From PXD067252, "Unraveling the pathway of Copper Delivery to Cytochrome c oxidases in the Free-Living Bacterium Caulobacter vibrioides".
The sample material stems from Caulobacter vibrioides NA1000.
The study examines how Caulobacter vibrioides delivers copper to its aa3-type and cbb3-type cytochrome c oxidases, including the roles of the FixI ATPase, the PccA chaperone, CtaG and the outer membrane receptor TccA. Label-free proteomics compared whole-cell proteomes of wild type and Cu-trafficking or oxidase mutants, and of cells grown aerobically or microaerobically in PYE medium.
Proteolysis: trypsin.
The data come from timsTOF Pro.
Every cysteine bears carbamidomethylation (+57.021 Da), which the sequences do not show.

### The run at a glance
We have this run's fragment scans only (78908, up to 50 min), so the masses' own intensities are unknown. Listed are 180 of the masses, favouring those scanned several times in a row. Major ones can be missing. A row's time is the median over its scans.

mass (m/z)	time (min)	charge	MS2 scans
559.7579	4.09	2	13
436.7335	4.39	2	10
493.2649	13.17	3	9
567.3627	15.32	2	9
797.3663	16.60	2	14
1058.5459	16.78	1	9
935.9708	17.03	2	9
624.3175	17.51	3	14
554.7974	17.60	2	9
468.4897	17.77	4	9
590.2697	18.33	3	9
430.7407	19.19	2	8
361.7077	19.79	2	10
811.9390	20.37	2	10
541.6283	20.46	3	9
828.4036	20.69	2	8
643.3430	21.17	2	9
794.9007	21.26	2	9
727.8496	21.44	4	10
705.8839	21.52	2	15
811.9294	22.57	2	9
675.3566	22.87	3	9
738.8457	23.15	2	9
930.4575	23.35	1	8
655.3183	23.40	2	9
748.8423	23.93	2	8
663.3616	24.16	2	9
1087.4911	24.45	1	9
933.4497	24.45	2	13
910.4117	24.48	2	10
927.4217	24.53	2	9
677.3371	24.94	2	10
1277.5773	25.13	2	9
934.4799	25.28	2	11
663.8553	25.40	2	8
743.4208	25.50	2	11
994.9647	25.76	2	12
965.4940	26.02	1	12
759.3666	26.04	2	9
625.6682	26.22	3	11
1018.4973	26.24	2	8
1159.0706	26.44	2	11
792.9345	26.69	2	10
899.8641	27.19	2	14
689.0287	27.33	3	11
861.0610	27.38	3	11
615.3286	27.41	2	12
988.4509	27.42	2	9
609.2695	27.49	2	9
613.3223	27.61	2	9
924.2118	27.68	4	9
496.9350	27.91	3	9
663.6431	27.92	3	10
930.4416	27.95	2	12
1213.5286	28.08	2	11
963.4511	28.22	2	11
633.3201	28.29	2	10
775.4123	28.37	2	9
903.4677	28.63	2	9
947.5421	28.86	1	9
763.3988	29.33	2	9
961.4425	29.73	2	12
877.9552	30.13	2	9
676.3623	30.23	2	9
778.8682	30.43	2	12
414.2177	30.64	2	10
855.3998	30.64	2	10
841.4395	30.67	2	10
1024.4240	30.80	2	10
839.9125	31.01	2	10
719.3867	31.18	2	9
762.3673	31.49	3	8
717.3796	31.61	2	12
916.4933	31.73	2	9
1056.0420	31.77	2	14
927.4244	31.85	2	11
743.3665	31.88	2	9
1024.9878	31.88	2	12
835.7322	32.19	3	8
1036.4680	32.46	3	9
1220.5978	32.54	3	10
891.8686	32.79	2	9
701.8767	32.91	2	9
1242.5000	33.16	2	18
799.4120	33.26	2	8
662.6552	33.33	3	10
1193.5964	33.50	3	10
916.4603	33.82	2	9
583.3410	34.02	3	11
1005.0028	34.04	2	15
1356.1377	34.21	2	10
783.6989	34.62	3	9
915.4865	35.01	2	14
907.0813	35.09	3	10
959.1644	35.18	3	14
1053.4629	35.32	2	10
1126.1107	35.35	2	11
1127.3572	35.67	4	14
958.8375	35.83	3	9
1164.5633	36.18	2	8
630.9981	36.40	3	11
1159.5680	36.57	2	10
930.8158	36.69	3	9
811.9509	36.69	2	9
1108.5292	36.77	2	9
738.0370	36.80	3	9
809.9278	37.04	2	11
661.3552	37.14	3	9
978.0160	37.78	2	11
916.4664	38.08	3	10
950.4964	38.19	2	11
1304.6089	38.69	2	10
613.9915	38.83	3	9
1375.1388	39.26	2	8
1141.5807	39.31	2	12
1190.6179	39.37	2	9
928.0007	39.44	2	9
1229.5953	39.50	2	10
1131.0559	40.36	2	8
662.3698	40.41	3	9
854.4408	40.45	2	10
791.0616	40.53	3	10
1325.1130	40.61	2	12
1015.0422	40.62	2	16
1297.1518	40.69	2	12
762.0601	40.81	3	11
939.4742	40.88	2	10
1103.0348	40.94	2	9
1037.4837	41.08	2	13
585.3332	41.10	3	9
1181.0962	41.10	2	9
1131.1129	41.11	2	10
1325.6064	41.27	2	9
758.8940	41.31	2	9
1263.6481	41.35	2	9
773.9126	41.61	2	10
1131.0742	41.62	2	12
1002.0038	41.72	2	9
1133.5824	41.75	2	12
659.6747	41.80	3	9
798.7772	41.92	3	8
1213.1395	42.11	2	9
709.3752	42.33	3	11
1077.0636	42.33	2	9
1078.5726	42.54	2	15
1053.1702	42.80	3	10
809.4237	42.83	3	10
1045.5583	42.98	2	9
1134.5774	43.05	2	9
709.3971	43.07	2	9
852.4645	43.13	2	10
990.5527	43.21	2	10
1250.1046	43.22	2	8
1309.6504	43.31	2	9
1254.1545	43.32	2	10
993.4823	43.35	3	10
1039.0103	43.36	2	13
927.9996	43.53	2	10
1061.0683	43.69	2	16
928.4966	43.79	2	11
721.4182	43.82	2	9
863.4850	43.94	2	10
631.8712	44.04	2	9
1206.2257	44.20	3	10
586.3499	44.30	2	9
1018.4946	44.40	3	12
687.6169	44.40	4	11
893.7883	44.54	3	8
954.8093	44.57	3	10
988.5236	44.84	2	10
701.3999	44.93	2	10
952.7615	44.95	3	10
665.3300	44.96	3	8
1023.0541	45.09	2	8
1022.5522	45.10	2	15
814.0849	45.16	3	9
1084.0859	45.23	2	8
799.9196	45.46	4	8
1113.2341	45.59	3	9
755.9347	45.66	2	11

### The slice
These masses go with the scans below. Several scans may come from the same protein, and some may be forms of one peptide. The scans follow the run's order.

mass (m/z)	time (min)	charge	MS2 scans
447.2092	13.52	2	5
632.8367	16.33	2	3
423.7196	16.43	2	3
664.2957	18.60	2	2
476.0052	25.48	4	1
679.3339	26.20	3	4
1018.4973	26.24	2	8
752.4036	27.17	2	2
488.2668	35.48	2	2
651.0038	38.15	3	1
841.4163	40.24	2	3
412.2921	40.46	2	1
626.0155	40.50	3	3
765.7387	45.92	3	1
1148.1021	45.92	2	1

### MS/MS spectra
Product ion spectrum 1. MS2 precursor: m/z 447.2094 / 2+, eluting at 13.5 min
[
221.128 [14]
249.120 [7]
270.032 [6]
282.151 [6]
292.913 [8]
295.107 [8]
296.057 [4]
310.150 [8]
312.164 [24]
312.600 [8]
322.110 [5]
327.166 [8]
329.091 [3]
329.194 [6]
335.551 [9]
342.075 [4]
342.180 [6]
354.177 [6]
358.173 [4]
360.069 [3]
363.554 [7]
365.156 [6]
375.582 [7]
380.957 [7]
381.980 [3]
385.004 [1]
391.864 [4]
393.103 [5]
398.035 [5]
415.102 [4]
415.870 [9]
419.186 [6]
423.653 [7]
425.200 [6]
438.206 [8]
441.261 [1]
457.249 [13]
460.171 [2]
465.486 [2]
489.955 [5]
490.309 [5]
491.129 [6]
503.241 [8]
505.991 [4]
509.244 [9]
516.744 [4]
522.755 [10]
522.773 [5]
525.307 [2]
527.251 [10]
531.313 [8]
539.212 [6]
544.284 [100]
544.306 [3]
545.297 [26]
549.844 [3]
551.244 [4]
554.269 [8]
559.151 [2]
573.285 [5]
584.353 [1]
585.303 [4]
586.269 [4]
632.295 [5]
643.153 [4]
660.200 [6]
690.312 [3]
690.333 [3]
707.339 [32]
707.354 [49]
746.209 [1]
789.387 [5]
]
Matched peaks:
- y3 +PGR, 329.194
- y4 +Q, 457.249
- y5 +S, 544.284
- y6 +Y, 707.354
- y6++, 354.177
- y3-NH3, 312.164
- y5-NH3, 527.251
- y6-NH3, 690.312
- parent-H2O++, 438.206
Leading candidate: DAYSQPGR (confidence 0.99)
Source protein: TonB-dependent outer membrane channel HutA (hutA, A0A0H3CA06)

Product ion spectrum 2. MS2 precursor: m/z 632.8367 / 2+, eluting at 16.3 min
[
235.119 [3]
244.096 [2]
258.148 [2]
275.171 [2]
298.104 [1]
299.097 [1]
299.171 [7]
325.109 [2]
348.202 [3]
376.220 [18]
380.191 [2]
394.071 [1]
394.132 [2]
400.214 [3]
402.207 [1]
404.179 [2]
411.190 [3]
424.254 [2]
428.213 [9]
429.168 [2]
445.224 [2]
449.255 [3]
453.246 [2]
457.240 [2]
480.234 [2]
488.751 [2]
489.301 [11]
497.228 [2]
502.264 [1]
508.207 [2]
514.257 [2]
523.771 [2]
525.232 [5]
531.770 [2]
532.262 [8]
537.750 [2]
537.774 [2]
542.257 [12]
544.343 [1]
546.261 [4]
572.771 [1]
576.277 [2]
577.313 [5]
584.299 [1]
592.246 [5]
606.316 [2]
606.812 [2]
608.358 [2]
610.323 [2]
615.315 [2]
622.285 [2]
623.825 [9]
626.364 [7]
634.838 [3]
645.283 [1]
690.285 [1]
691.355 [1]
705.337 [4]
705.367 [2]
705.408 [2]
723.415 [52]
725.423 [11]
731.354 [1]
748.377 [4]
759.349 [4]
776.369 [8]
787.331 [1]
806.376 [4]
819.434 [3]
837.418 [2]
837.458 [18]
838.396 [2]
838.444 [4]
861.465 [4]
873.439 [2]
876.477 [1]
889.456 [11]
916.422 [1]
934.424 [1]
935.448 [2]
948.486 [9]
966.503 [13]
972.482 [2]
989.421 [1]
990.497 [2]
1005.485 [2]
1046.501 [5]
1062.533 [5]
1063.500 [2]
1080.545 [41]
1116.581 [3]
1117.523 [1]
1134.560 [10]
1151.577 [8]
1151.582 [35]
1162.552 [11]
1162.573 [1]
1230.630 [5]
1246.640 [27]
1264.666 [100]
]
Matched peaks:
- y2 +QK, 275.171
- y3 +T, 376.220
- y4 +L, 489.301
- y5 +H, 626.364
- y6 +P, 723.415
- y7 +N, 837.458
- y8 +E, 966.503
- y9 +N, 1080.545
- y10 +A, 1151.582
- b3 +LAN, 299.171
- b4 +E, 428.213
- b5 +N, 542.257
- b7 +PH, 776.369
- b8 +L, 889.456
- b8++, 445.224
- b9 +T, 990.497
- y2-NH3, 258.148
- y5-H2O, 608.358
- y6-H2O, 705.408
- y8-H2O, 948.486
- y9-H2O, 1062.533
- y9-H2O++, 531.770
- y9-NH3++, 532.262
- y10-NH3, 1134.560
- b4-NH3, 411.190
- b5-NH3, 525.232
- b6-NH3, 622.285
- b7-NH3, 759.349
- b9-H2O, 972.482
- a7, 748.377
- parent-H2O++, 623.825
- parent, 1264.666
- int(PH), 235.119
- int(PHL), 348.202
- int(PHLTQ), 577.313
Leading candidate: LANENPHLTQK (confidence 0.99)
Source protein: Integration host factor subunit beta (ihfB, B8H6A5)

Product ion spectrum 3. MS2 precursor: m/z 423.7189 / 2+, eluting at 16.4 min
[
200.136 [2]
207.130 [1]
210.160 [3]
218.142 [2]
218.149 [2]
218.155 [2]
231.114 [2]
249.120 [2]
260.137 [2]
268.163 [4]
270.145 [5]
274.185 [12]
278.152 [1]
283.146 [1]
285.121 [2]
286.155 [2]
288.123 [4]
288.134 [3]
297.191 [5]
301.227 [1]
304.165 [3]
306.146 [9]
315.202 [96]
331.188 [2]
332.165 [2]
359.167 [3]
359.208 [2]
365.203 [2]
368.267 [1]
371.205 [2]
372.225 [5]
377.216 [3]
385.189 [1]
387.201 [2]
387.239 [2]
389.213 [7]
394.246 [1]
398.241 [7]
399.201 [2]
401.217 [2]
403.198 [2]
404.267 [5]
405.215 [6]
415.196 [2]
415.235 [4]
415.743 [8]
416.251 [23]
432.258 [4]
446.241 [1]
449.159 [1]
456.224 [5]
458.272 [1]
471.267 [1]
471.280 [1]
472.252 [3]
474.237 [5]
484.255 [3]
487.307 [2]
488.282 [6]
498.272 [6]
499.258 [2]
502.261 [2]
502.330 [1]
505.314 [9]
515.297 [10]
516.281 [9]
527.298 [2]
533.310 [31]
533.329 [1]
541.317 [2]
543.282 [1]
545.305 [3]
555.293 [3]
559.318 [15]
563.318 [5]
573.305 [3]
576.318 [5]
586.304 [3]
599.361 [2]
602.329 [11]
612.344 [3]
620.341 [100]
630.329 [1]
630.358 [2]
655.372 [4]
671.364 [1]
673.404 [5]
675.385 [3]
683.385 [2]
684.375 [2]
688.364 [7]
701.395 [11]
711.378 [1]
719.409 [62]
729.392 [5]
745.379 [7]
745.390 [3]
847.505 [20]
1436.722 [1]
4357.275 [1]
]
Matched peaks:
- y2 +VR, 274.185
- y3 +D, 389.213
- y4 +V, 488.282
- y5 +A, 559.318
- y6 +E, 688.364
- y7 +G, 745.379
- b3 +TGE, 288.123
- y3-H2O, 371.205
- y5-H2O, 541.317
Leading candidate: TGEAVDVR (confidence 0.90)
Source protein: Integration host factor subunit beta (ihfB, B8H6A5)
Further peaks fit a co-eluting peptide: KVGFTPAK, 2+, precursor 424.26. Ions: y2 218.149, y3 315.202, y4 416.251, b4 432.258, b5 533.310, y5 563.318, y6 620.341, b6 630.358, b7 701.395, y7 719.409

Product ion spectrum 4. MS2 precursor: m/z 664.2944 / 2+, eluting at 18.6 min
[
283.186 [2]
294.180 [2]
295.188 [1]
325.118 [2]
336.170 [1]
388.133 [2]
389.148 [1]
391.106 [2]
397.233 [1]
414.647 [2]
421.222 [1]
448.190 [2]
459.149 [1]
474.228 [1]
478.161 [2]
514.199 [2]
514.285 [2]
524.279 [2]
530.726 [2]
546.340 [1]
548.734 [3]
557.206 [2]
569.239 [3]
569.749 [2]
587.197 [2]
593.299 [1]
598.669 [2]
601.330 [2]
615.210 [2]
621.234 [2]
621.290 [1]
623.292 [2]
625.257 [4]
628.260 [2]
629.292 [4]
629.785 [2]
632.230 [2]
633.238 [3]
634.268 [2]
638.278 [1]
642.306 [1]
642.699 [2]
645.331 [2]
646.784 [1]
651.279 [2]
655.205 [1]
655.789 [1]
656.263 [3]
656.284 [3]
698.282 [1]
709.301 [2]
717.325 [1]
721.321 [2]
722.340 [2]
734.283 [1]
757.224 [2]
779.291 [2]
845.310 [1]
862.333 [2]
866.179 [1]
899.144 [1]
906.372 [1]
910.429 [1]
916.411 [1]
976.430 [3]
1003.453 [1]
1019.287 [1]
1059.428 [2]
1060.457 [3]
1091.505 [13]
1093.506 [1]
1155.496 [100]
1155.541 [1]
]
Matched peaks:
- y2 +FK, 294.180
- y4 +ET, 524.279
- y10, 1155.496
- y5-H2O, 621.290
- y6-CH4SO, 722.340
- y10-CH4SO, 1091.505
- y10-H2O++, 569.239
- y10-NH3++, 569.749
- parent-NH3++, 655.789
- int(SQM[Oxidation]D), 478.161
- int(PGSQM[Oxidation]D), 632.230
Leading candidate: ATPGSQM[Oxidation]DETFK (confidence 0.85)
Source protein: Protoporphyrinogen IX oxidase (CCNA_03877, A0A0H3CCQ1)

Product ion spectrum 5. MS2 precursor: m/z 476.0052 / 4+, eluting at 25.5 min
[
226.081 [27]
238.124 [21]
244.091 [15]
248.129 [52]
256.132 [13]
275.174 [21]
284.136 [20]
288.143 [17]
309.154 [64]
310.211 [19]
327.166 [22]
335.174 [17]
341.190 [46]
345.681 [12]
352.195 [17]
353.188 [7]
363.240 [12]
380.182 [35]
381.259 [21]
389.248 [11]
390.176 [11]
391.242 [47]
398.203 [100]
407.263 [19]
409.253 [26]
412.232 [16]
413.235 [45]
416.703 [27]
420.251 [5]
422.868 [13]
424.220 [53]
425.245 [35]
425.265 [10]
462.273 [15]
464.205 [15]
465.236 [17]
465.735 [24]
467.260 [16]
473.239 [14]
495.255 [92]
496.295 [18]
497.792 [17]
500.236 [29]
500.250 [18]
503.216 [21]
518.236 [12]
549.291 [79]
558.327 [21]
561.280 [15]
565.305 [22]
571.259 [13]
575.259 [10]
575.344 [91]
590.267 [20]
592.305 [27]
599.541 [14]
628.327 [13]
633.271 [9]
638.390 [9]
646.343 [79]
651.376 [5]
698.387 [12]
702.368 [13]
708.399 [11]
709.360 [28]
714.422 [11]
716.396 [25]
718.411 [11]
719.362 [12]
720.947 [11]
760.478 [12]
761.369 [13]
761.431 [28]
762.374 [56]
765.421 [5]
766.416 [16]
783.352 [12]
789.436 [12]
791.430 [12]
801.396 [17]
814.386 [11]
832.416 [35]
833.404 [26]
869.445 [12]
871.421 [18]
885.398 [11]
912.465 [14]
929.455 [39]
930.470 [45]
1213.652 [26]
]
Matched peaks:
- y3 +GHK, 341.190
- y4 +A, 412.232
- y5 +H, 549.291
- y6 +P, 646.343
- y7 +D, 761.369
- y8 +A, 832.416
- y8++, 416.703
- y9 +P, 929.455
- y9++, 465.236
- b4, 327.166
- b5 +A, 398.203
- b6 +P, 495.255
- b7 +P, 592.305
- y8-H2O, 814.386
- b4-H2O, 309.154
- a6, 467.260
- int(PVL), 310.211
- int(PPVL), 407.263
- int(PASAP), 424.220
- int(PHAGH), 500.236
- int(PADPH), 518.236
Leading candidate: APASAPPPVLAPADPHAGHK (confidence 0.99)
Source protein: Copper resistance protein B (CCNA_01016, A0A0H3C699)

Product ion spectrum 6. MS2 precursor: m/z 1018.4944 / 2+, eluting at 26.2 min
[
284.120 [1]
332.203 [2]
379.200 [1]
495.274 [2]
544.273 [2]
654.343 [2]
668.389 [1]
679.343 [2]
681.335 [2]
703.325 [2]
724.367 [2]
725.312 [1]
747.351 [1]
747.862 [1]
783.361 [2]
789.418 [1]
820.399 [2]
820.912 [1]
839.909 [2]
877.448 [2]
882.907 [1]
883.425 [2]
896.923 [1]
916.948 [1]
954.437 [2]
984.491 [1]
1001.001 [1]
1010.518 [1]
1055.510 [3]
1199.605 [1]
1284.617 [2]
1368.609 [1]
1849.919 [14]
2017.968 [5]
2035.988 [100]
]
Matched peaks:
- y10, 1055.510
- y13 +SAA, 1284.617
- y16++ +FHA, 820.399
- y18 +PL, 1849.919
- b3 +ADP, 284.120
- b5 +LF, 544.273
- b6 +H, 681.335
- b14, 1368.609
- b18++, 896.923
- y18-NH3++, 916.948
- b4-H2O, 379.200
- parent, 2035.988
Leading candidate: ADPLFHASAAGQSDSHLSPK (confidence 0.90)
Source protein: TonB-dependent outer membrane channel HutA (hutA, A0A0H3CA06)

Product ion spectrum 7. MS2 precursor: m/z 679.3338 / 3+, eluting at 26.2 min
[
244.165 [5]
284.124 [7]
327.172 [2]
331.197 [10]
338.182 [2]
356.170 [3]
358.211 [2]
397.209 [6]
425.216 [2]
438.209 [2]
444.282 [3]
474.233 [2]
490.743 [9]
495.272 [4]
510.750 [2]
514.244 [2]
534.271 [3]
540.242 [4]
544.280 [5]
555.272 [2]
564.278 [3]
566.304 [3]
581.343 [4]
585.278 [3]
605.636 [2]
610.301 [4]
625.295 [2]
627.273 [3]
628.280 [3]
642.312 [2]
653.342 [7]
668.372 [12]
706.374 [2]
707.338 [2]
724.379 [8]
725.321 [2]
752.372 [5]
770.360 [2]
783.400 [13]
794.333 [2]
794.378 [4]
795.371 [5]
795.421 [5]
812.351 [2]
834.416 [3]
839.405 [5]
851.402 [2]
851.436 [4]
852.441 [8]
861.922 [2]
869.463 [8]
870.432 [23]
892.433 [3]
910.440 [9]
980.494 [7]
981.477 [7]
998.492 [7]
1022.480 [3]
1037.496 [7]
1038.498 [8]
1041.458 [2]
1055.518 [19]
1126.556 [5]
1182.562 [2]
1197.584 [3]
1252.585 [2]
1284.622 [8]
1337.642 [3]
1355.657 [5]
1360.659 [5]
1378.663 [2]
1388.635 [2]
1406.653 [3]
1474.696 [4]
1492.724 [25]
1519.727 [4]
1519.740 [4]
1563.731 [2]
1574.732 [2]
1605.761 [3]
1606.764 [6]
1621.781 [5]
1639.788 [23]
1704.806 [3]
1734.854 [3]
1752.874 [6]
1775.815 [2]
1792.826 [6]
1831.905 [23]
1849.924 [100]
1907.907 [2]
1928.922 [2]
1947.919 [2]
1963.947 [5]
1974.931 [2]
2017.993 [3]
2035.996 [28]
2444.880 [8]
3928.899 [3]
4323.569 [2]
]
The same neutral mass as scan 6, at another charge and at about the same time. The peaks in common include scan 6's b3, b5, y10, y13 and y18.
Matched peaks:
- y2 +PK, 244.165
- y3 +S, 331.197
- y4 +L, 444.282
- y5 +H, 581.343
- y6 +S, 668.372
- y7 +D, 783.400
- y8 +S, 870.432
- y9 +Q, 998.492
- y10 +G, 1055.518
- y11 +A, 1126.556
- y12 +A, 1197.584
- y13 +S, 1284.622
- y14 +A, 1355.657
- y15 +H, 1492.724
- y16 +F, 1639.788
- y17 +L, 1752.874
- y18 +P, 1849.924
- b3 +ADP, 284.124
- b4 +L, 397.209
- b5 +F, 544.280
- b7 +HA, 752.372
- b8 +S, 839.405
- b9 +A, 910.440
- b10 +A, 981.477
- b11 +G, 1038.498
- b18, 1792.826
- y9-H2O, 980.494
- y9-H2O++, 490.743
- y10-H2O, 1037.496
- y11-NH3++, 555.272
- y14-H2O, 1337.642
- y15-H2O, 1474.696
- y16-H2O, 1621.781
- y17-H2O, 1734.854
- y18-H2O, 1831.905
- y19-NH3, 1947.919
- b9-H2O, 892.433
- b11-H2O++, 510.750
- b18-NH3, 1775.815
- a7, 724.379
- parent, 2035.996
- int(SHL), 338.182
- int(FHA), 356.170
- int(PLF), 358.211
- int(SHLS), 425.216
- int(PLFH), 495.272
- int(PLFHAS), 653.342
Leading candidate: ADPLFHASAAGQSDSHLSPK (confidence 0.99)
Source protein: TonB-dependent outer membrane channel HutA (hutA, A0A0H3CA06)

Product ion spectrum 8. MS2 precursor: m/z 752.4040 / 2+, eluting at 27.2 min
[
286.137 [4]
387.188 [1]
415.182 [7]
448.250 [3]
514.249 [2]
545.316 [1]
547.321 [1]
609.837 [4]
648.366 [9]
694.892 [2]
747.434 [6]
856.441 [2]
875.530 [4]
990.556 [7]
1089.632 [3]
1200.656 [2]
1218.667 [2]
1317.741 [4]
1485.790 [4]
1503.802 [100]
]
Matched peaks:
- y4, 448.250
- y5 +V, 547.321
- y6 +T, 648.366
- y7 +V, 747.434
- y8 +K, 875.530
- y9 +D, 990.556
- y10 +V, 1089.632
- y10++, 545.316
- y11 +E, 1218.667
- y11++, 609.837
- y12 +V, 1317.741
- y13++ +A, 694.892
- b3 +DAV, 286.137
- b4 +E, 415.182
- b5 +V, 514.249
- b8 +DKV, 856.441
- y11-H2O, 1200.656
- a4, 387.188
- parent, 1503.802
Leading candidate: DAVEVDKVTVTATR (confidence 0.99)
Source protein: TonB-dependent outer membrane channel HutA (hutA, A0A0H3CA06)

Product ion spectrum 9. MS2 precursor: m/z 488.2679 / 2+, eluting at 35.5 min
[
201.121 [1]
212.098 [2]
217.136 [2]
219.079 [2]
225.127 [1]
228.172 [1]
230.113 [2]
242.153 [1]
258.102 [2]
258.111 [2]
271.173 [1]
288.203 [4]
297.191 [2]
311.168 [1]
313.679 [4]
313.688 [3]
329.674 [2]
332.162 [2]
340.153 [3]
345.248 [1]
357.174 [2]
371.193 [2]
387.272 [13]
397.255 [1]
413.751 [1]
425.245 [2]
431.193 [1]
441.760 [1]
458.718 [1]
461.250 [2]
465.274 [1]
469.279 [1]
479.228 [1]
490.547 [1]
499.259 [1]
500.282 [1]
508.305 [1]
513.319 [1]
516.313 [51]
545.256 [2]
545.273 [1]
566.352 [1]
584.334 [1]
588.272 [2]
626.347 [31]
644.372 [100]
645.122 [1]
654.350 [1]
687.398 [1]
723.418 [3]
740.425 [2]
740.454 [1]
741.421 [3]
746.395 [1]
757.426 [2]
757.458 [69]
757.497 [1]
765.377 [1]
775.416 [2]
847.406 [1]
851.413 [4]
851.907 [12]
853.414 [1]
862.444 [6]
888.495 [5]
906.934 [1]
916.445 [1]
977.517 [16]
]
Matched peaks:
- y2 +LR, 288.203
- y3 +V, 387.272
- y4 +E, 516.313
- y5 +Q, 644.372
- y6 +I, 757.458
- y7 +M, 888.495
- b2 +SM, 219.079
- b3 +I, 332.162
- y2-NH3, 271.173
- y5-H2O++, 313.688
- y6-NH3, 740.425
- int(QEV), 357.174
- int(IQE), 371.193
Leading candidate: SMIQEVLR (confidence 0.99)
Source protein: Magnesium and cobalt efflux protein corC-like protein (CCNA_00369, A0A0H3C5Q3)

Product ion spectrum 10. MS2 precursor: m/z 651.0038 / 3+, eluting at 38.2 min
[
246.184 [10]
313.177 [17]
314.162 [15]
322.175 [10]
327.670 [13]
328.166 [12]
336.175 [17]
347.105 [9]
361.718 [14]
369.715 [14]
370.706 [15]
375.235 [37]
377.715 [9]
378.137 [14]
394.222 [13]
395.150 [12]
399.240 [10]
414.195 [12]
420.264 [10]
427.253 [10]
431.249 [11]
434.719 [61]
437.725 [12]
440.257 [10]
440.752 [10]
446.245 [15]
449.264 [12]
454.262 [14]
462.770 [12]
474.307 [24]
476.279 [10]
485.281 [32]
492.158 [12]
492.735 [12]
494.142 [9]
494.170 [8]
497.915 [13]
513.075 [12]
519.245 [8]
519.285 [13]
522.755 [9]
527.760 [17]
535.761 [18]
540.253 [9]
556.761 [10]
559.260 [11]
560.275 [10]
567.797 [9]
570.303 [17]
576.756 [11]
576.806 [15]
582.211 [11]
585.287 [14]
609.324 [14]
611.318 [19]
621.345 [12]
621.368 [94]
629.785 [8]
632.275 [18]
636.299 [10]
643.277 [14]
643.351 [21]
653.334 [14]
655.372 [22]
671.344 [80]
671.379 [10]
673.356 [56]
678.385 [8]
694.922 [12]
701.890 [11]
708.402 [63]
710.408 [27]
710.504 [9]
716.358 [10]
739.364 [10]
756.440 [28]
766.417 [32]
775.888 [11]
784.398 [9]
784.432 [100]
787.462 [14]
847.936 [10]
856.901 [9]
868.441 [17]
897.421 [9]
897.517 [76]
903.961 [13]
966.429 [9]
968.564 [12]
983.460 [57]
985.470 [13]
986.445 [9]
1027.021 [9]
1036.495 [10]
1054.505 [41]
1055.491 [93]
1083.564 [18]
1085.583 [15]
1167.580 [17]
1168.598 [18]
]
Matched peaks:
- y3 +SLR, 375.235
- y4 +V, 474.307
- y5 +F, 621.368
- y6 +S, 708.402
- y7 +C, 868.441
- y7++, 434.719
- y8 +D, 983.460
- y9 +A, 1054.505
- y9++, 527.760
- y10 +L, 1167.580
- b3 +LRE, 399.240
- b5 +GN, 570.303
- b6 +T, 671.344
- b6++, 336.175
- b7 +L, 784.432
- b8 +L, 897.517
- b8++, 449.264
- b9 +A, 968.564
- b10 +D, 1083.564
- b13++ +CSF, 739.364
- y8-NH3, 966.429
- y9-H2O, 1036.495
- y9-NH3++, 519.245
- b6-H2O, 653.334
- b6-NH3++, 327.670
- b7-H2O, 766.417
- b8-H2O++, 440.257
- b8-NH3++, 440.752
- a6, 643.351
- a7, 756.440
- int(ADC), 347.105
Leading candidate: LREGNTLLADCSFVSLR (confidence 0.99)
Source protein: Acetyltransferase (CCNA_00410, A0A0H3C4I8)

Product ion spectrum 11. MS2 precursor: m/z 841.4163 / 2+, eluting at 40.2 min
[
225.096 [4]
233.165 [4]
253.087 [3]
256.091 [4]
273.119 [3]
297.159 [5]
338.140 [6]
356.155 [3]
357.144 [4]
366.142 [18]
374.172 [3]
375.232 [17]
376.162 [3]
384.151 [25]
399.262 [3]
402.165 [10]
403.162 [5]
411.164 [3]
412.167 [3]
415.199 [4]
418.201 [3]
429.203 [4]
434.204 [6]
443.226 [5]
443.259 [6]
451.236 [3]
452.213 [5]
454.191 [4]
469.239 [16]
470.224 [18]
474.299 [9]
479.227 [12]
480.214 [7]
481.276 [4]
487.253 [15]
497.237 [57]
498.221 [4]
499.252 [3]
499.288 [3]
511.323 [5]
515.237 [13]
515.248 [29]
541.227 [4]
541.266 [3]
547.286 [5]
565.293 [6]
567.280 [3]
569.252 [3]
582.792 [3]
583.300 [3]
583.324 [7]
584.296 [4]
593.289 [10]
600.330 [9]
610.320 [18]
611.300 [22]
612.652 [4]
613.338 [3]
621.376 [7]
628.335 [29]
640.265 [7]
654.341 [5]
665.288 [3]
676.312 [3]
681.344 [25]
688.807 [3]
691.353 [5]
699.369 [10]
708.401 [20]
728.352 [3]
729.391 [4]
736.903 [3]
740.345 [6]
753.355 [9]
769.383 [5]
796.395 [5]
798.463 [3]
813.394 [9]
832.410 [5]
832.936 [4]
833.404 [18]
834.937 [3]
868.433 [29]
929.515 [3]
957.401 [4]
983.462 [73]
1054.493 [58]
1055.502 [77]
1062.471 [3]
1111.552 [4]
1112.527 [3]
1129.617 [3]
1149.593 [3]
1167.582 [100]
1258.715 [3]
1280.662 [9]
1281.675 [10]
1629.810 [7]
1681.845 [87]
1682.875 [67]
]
Relative to scan 10, this peptide measures about 269.17 Da lighter. Shared peaks include that scan's y3, y4, y5, y6, y7, y8, y9 and y10. Moved by the same mass: scan 10's b6 to 402.165 (b4 here), b7 to 515.248 (b5 here), b8 to 628.335 (b6 here).
Matched peaks:
- y3 +SLR, 375.232
- y4 +V, 474.299
- y5 +F, 621.376
- y6 +S, 708.401
- y7 +C, 868.433
- y8 +D, 983.462
- y9 +A, 1054.493
- y10 +L, 1167.582
- y10++, 584.296
- y11 +L, 1280.662
- y12++ +T, 691.353
- b4, 402.165
- b5 +L, 515.248
- b6 +L, 628.335
- b7 +A, 699.369
- y10-H2O, 1149.593
- b4-H2O, 384.151
- b5-H2O, 497.237
- b5-NH3, 498.221
- b6-H2O, 610.320
- b6-NH3, 611.300
- b7-H2O, 681.344
- b8-H2O, 796.395
- b9-NH3, 957.401
- a3, 273.119
- a5, 487.253
- parent-H2O++, 832.410
- int(TLLA), 399.262
- y11 isotope, 1281.675
Leading candidate: EGNTLLADCSFVSLR (confidence 0.99)
Source protein: Acetyltransferase (CCNA_00410, A0A0H3C4I8)

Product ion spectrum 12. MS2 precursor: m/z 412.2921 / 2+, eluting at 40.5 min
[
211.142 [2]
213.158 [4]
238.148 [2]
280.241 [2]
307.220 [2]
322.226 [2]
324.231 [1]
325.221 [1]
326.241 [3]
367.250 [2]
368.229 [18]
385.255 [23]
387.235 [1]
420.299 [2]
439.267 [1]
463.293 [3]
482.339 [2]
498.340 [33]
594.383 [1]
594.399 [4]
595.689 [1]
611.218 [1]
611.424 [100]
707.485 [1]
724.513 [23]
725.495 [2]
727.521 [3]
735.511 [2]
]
Matched peaks:
- y3 +PLR, 385.255
- y4 +L, 498.340
- y5 +L, 611.424
- y6 +L, 724.513
- b2 +VL, 213.158
- b3 +L, 326.241
- y3-NH3, 368.229
- y5-NH3, 594.399
- y6-NH3, 707.485
- int(LP), 211.142
Leading candidate: VLLLPLR (confidence 0.90); or VILLPLR (confidence 0.05)
These differ only by I and L, which have the same mass.
Source protein: Acetyltransferase (CCNA_00410, A0A0H3C4I8)

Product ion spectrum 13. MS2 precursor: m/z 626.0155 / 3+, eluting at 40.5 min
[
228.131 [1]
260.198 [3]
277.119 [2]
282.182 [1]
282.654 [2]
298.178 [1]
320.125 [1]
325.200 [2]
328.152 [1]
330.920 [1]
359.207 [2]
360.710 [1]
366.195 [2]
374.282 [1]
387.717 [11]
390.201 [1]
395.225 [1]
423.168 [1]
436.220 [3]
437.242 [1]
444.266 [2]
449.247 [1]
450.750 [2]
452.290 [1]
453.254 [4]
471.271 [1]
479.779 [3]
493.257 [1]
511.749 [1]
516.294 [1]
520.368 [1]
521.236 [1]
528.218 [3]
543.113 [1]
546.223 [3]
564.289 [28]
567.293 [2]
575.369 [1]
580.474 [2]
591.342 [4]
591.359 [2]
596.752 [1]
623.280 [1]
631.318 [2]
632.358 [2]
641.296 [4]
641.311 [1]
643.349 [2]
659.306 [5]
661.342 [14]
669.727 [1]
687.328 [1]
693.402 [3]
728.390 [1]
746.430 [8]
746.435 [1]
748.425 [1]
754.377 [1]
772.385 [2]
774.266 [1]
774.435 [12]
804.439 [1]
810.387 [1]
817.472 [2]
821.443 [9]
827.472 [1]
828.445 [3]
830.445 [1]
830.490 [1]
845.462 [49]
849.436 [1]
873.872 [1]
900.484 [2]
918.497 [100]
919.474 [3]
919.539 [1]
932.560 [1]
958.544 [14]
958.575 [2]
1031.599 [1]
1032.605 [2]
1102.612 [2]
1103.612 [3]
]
Matched peaks:
- y2 +LK, 260.198
- y5 +MSL, 591.359
- y7 +ET, 821.443
- y8 +P, 918.497
- y9 +I, 1031.599
- y9++, 516.294
- y10 +A, 1102.612
- b5, 564.289
- b5++, 282.654
- b6 +P, 661.342
- b7 +L, 774.435
- b7++, 387.717
- b8 +A, 845.462
- b9 +I, 958.544
- b9++, 479.779
- b12++ +PET, 643.349
- y8-H2O, 900.484
- y8-H2O++, 450.750
- b8-NH3, 828.445
- b9-NH3++, 471.271
- a7, 746.430
- a8, 817.472
- int(PLA), 282.182
- int(TMS), 320.125
- int(PET), 328.152
- int(PETMS), 546.223
- int(PETMSL), 659.306
Leading candidate: AHVQQPLAIPETMSLLK (confidence 0.99)
Source protein: Magnesium and cobalt efflux protein corC-like protein (CCNA_00369, A0A0H3C5Q3)

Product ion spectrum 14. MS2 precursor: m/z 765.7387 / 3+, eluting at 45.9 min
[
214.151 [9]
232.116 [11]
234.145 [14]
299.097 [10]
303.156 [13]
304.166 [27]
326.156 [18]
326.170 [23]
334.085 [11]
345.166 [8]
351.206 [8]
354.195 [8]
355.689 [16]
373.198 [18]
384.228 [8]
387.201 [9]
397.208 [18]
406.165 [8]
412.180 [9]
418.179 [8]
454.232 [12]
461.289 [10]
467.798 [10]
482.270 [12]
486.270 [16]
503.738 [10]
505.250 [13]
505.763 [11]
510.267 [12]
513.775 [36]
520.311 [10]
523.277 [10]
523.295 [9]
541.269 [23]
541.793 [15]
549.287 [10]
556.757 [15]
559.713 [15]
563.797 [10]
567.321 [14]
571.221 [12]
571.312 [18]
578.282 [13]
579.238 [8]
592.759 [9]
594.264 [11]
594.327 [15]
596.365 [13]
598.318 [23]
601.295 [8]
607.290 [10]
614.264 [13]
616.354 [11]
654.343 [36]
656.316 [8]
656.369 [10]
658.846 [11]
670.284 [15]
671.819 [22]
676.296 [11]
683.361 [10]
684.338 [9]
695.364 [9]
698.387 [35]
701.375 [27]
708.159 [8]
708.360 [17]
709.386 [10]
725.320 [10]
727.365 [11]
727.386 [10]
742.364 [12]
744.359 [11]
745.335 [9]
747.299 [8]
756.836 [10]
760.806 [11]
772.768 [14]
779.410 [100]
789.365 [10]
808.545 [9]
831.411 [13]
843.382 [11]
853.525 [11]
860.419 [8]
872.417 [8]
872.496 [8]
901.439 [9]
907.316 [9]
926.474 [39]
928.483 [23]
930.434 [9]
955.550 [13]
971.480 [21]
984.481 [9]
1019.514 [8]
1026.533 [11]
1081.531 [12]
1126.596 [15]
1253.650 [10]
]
Matched peaks:
- y3 +GFK, 351.206
- y5 +AT, 523.295
- y6 +A, 594.327
- y7 +N, 708.360
- y8 +A, 779.410
- y9 +F, 926.474
- y11 +TV, 1126.596
- y11++, 563.797
- b6, 698.387
- b9 +ASD, 971.480
- y13-NH3++, 654.343
Leading candidate: LGLVWEASDVVTVFANAATGFK (confidence 0.90)
Source protein: TonB-dependent outer membrane channel HutA (hutA, A0A0H3CA06)

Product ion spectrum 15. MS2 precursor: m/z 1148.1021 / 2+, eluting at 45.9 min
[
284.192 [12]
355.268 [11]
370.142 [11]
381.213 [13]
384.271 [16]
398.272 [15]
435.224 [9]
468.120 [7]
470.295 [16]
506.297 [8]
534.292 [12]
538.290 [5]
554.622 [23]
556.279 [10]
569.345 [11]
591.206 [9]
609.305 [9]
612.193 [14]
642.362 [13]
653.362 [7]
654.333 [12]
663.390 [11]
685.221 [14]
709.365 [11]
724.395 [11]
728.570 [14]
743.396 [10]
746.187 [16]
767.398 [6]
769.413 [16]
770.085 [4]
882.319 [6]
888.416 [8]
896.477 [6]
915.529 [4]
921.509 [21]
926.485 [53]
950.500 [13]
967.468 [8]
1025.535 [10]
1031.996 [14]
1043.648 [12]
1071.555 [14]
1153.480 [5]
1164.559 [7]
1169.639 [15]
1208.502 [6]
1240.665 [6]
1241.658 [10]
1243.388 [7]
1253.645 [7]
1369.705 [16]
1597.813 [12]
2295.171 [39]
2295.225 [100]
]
Matched peaks:
- y9, 926.485
- y10 +V, 1025.535
- y16, 1597.813
- b3 +LGL, 284.192
- b5 +VW, 569.345
- b7 +EA, 769.413
- b11, 1169.639
- b13 +TV, 1369.705
- y4-NH3, 435.224
Leading candidate: LGLVWEASDVVTVFANAATGFK (confidence 0.90)
Source protein: TonB-dependent outer membrane channel HutA (hutA, A0A0H3CA06)

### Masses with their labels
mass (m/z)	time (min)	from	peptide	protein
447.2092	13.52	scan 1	DAYSQPGR	hutA
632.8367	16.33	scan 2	LANENPHLTQK	ihfB
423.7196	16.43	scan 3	TGEAVDVR	ihfB
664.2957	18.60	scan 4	ATPGSQM[Oxidation]DETFK	Protoporphyrinogen IX oxidase (A0A0H3CCQ1)
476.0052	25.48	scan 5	APASAPPPVLAPADPHAGHK	Copper resistance protein B (A0A0H3C699)
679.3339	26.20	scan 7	ADPLFHASAAGQSDSHLSPK	hutA
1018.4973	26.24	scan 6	ADPLFHASAAGQSDSHLSPK	hutA
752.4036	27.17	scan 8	DAVEVDKVTVTATR	hutA
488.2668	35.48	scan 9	SMIQEVLR	Magnesium and cobalt efflux protein corC-like protein (A0A0H3C5Q3)
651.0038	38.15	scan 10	LREGNTLLADCSFVSLR	Acetyltransferase (A0A0H3C4I8)
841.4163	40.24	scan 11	EGNTLLADCSFVSLR	Acetyltransferase (A0A0H3C4I8)
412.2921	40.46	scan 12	VLLLPLR	Acetyltransferase (A0A0H3C4I8)
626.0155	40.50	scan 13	AHVQQPLAIPETMSLLK	Magnesium and cobalt efflux protein corC-like protein (A0A0H3C5Q3)
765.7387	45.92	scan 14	LGLVWEASDVVTVFANAATGFK	hutA
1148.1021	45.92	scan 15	LGLVWEASDVVTVFANAATGFK	hutA

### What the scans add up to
- Scans 1, 6, 7, 8, 14 and 15: 4 peptides of TonB-dependent outer membrane channel HutA (hutA, A0A0H3CA06). These scans cover residues 32-45, 453-494 and 716-723 of its 733 residues.
- Scans 2 and 3: 2 peptides of Integration host factor subunit beta (ihfB, B8H6A5). These scans cover residues 10-20 and 66-73 of its 96 residues.
- Scans 9 and 13: 2 peptides of Magnesium and cobalt efflux protein corC-like protein (CCNA_00369, A0A0H3C5Q3). These scans cover residues 202-209 and 283-299 of its 437 residues.
- Scans 10, 11 and 12: 3 peptides of Acetyltransferase (CCNA_00410, A0A0H3C4I8). These scans cover residues 47-63 and 153-159 of its 176 residues.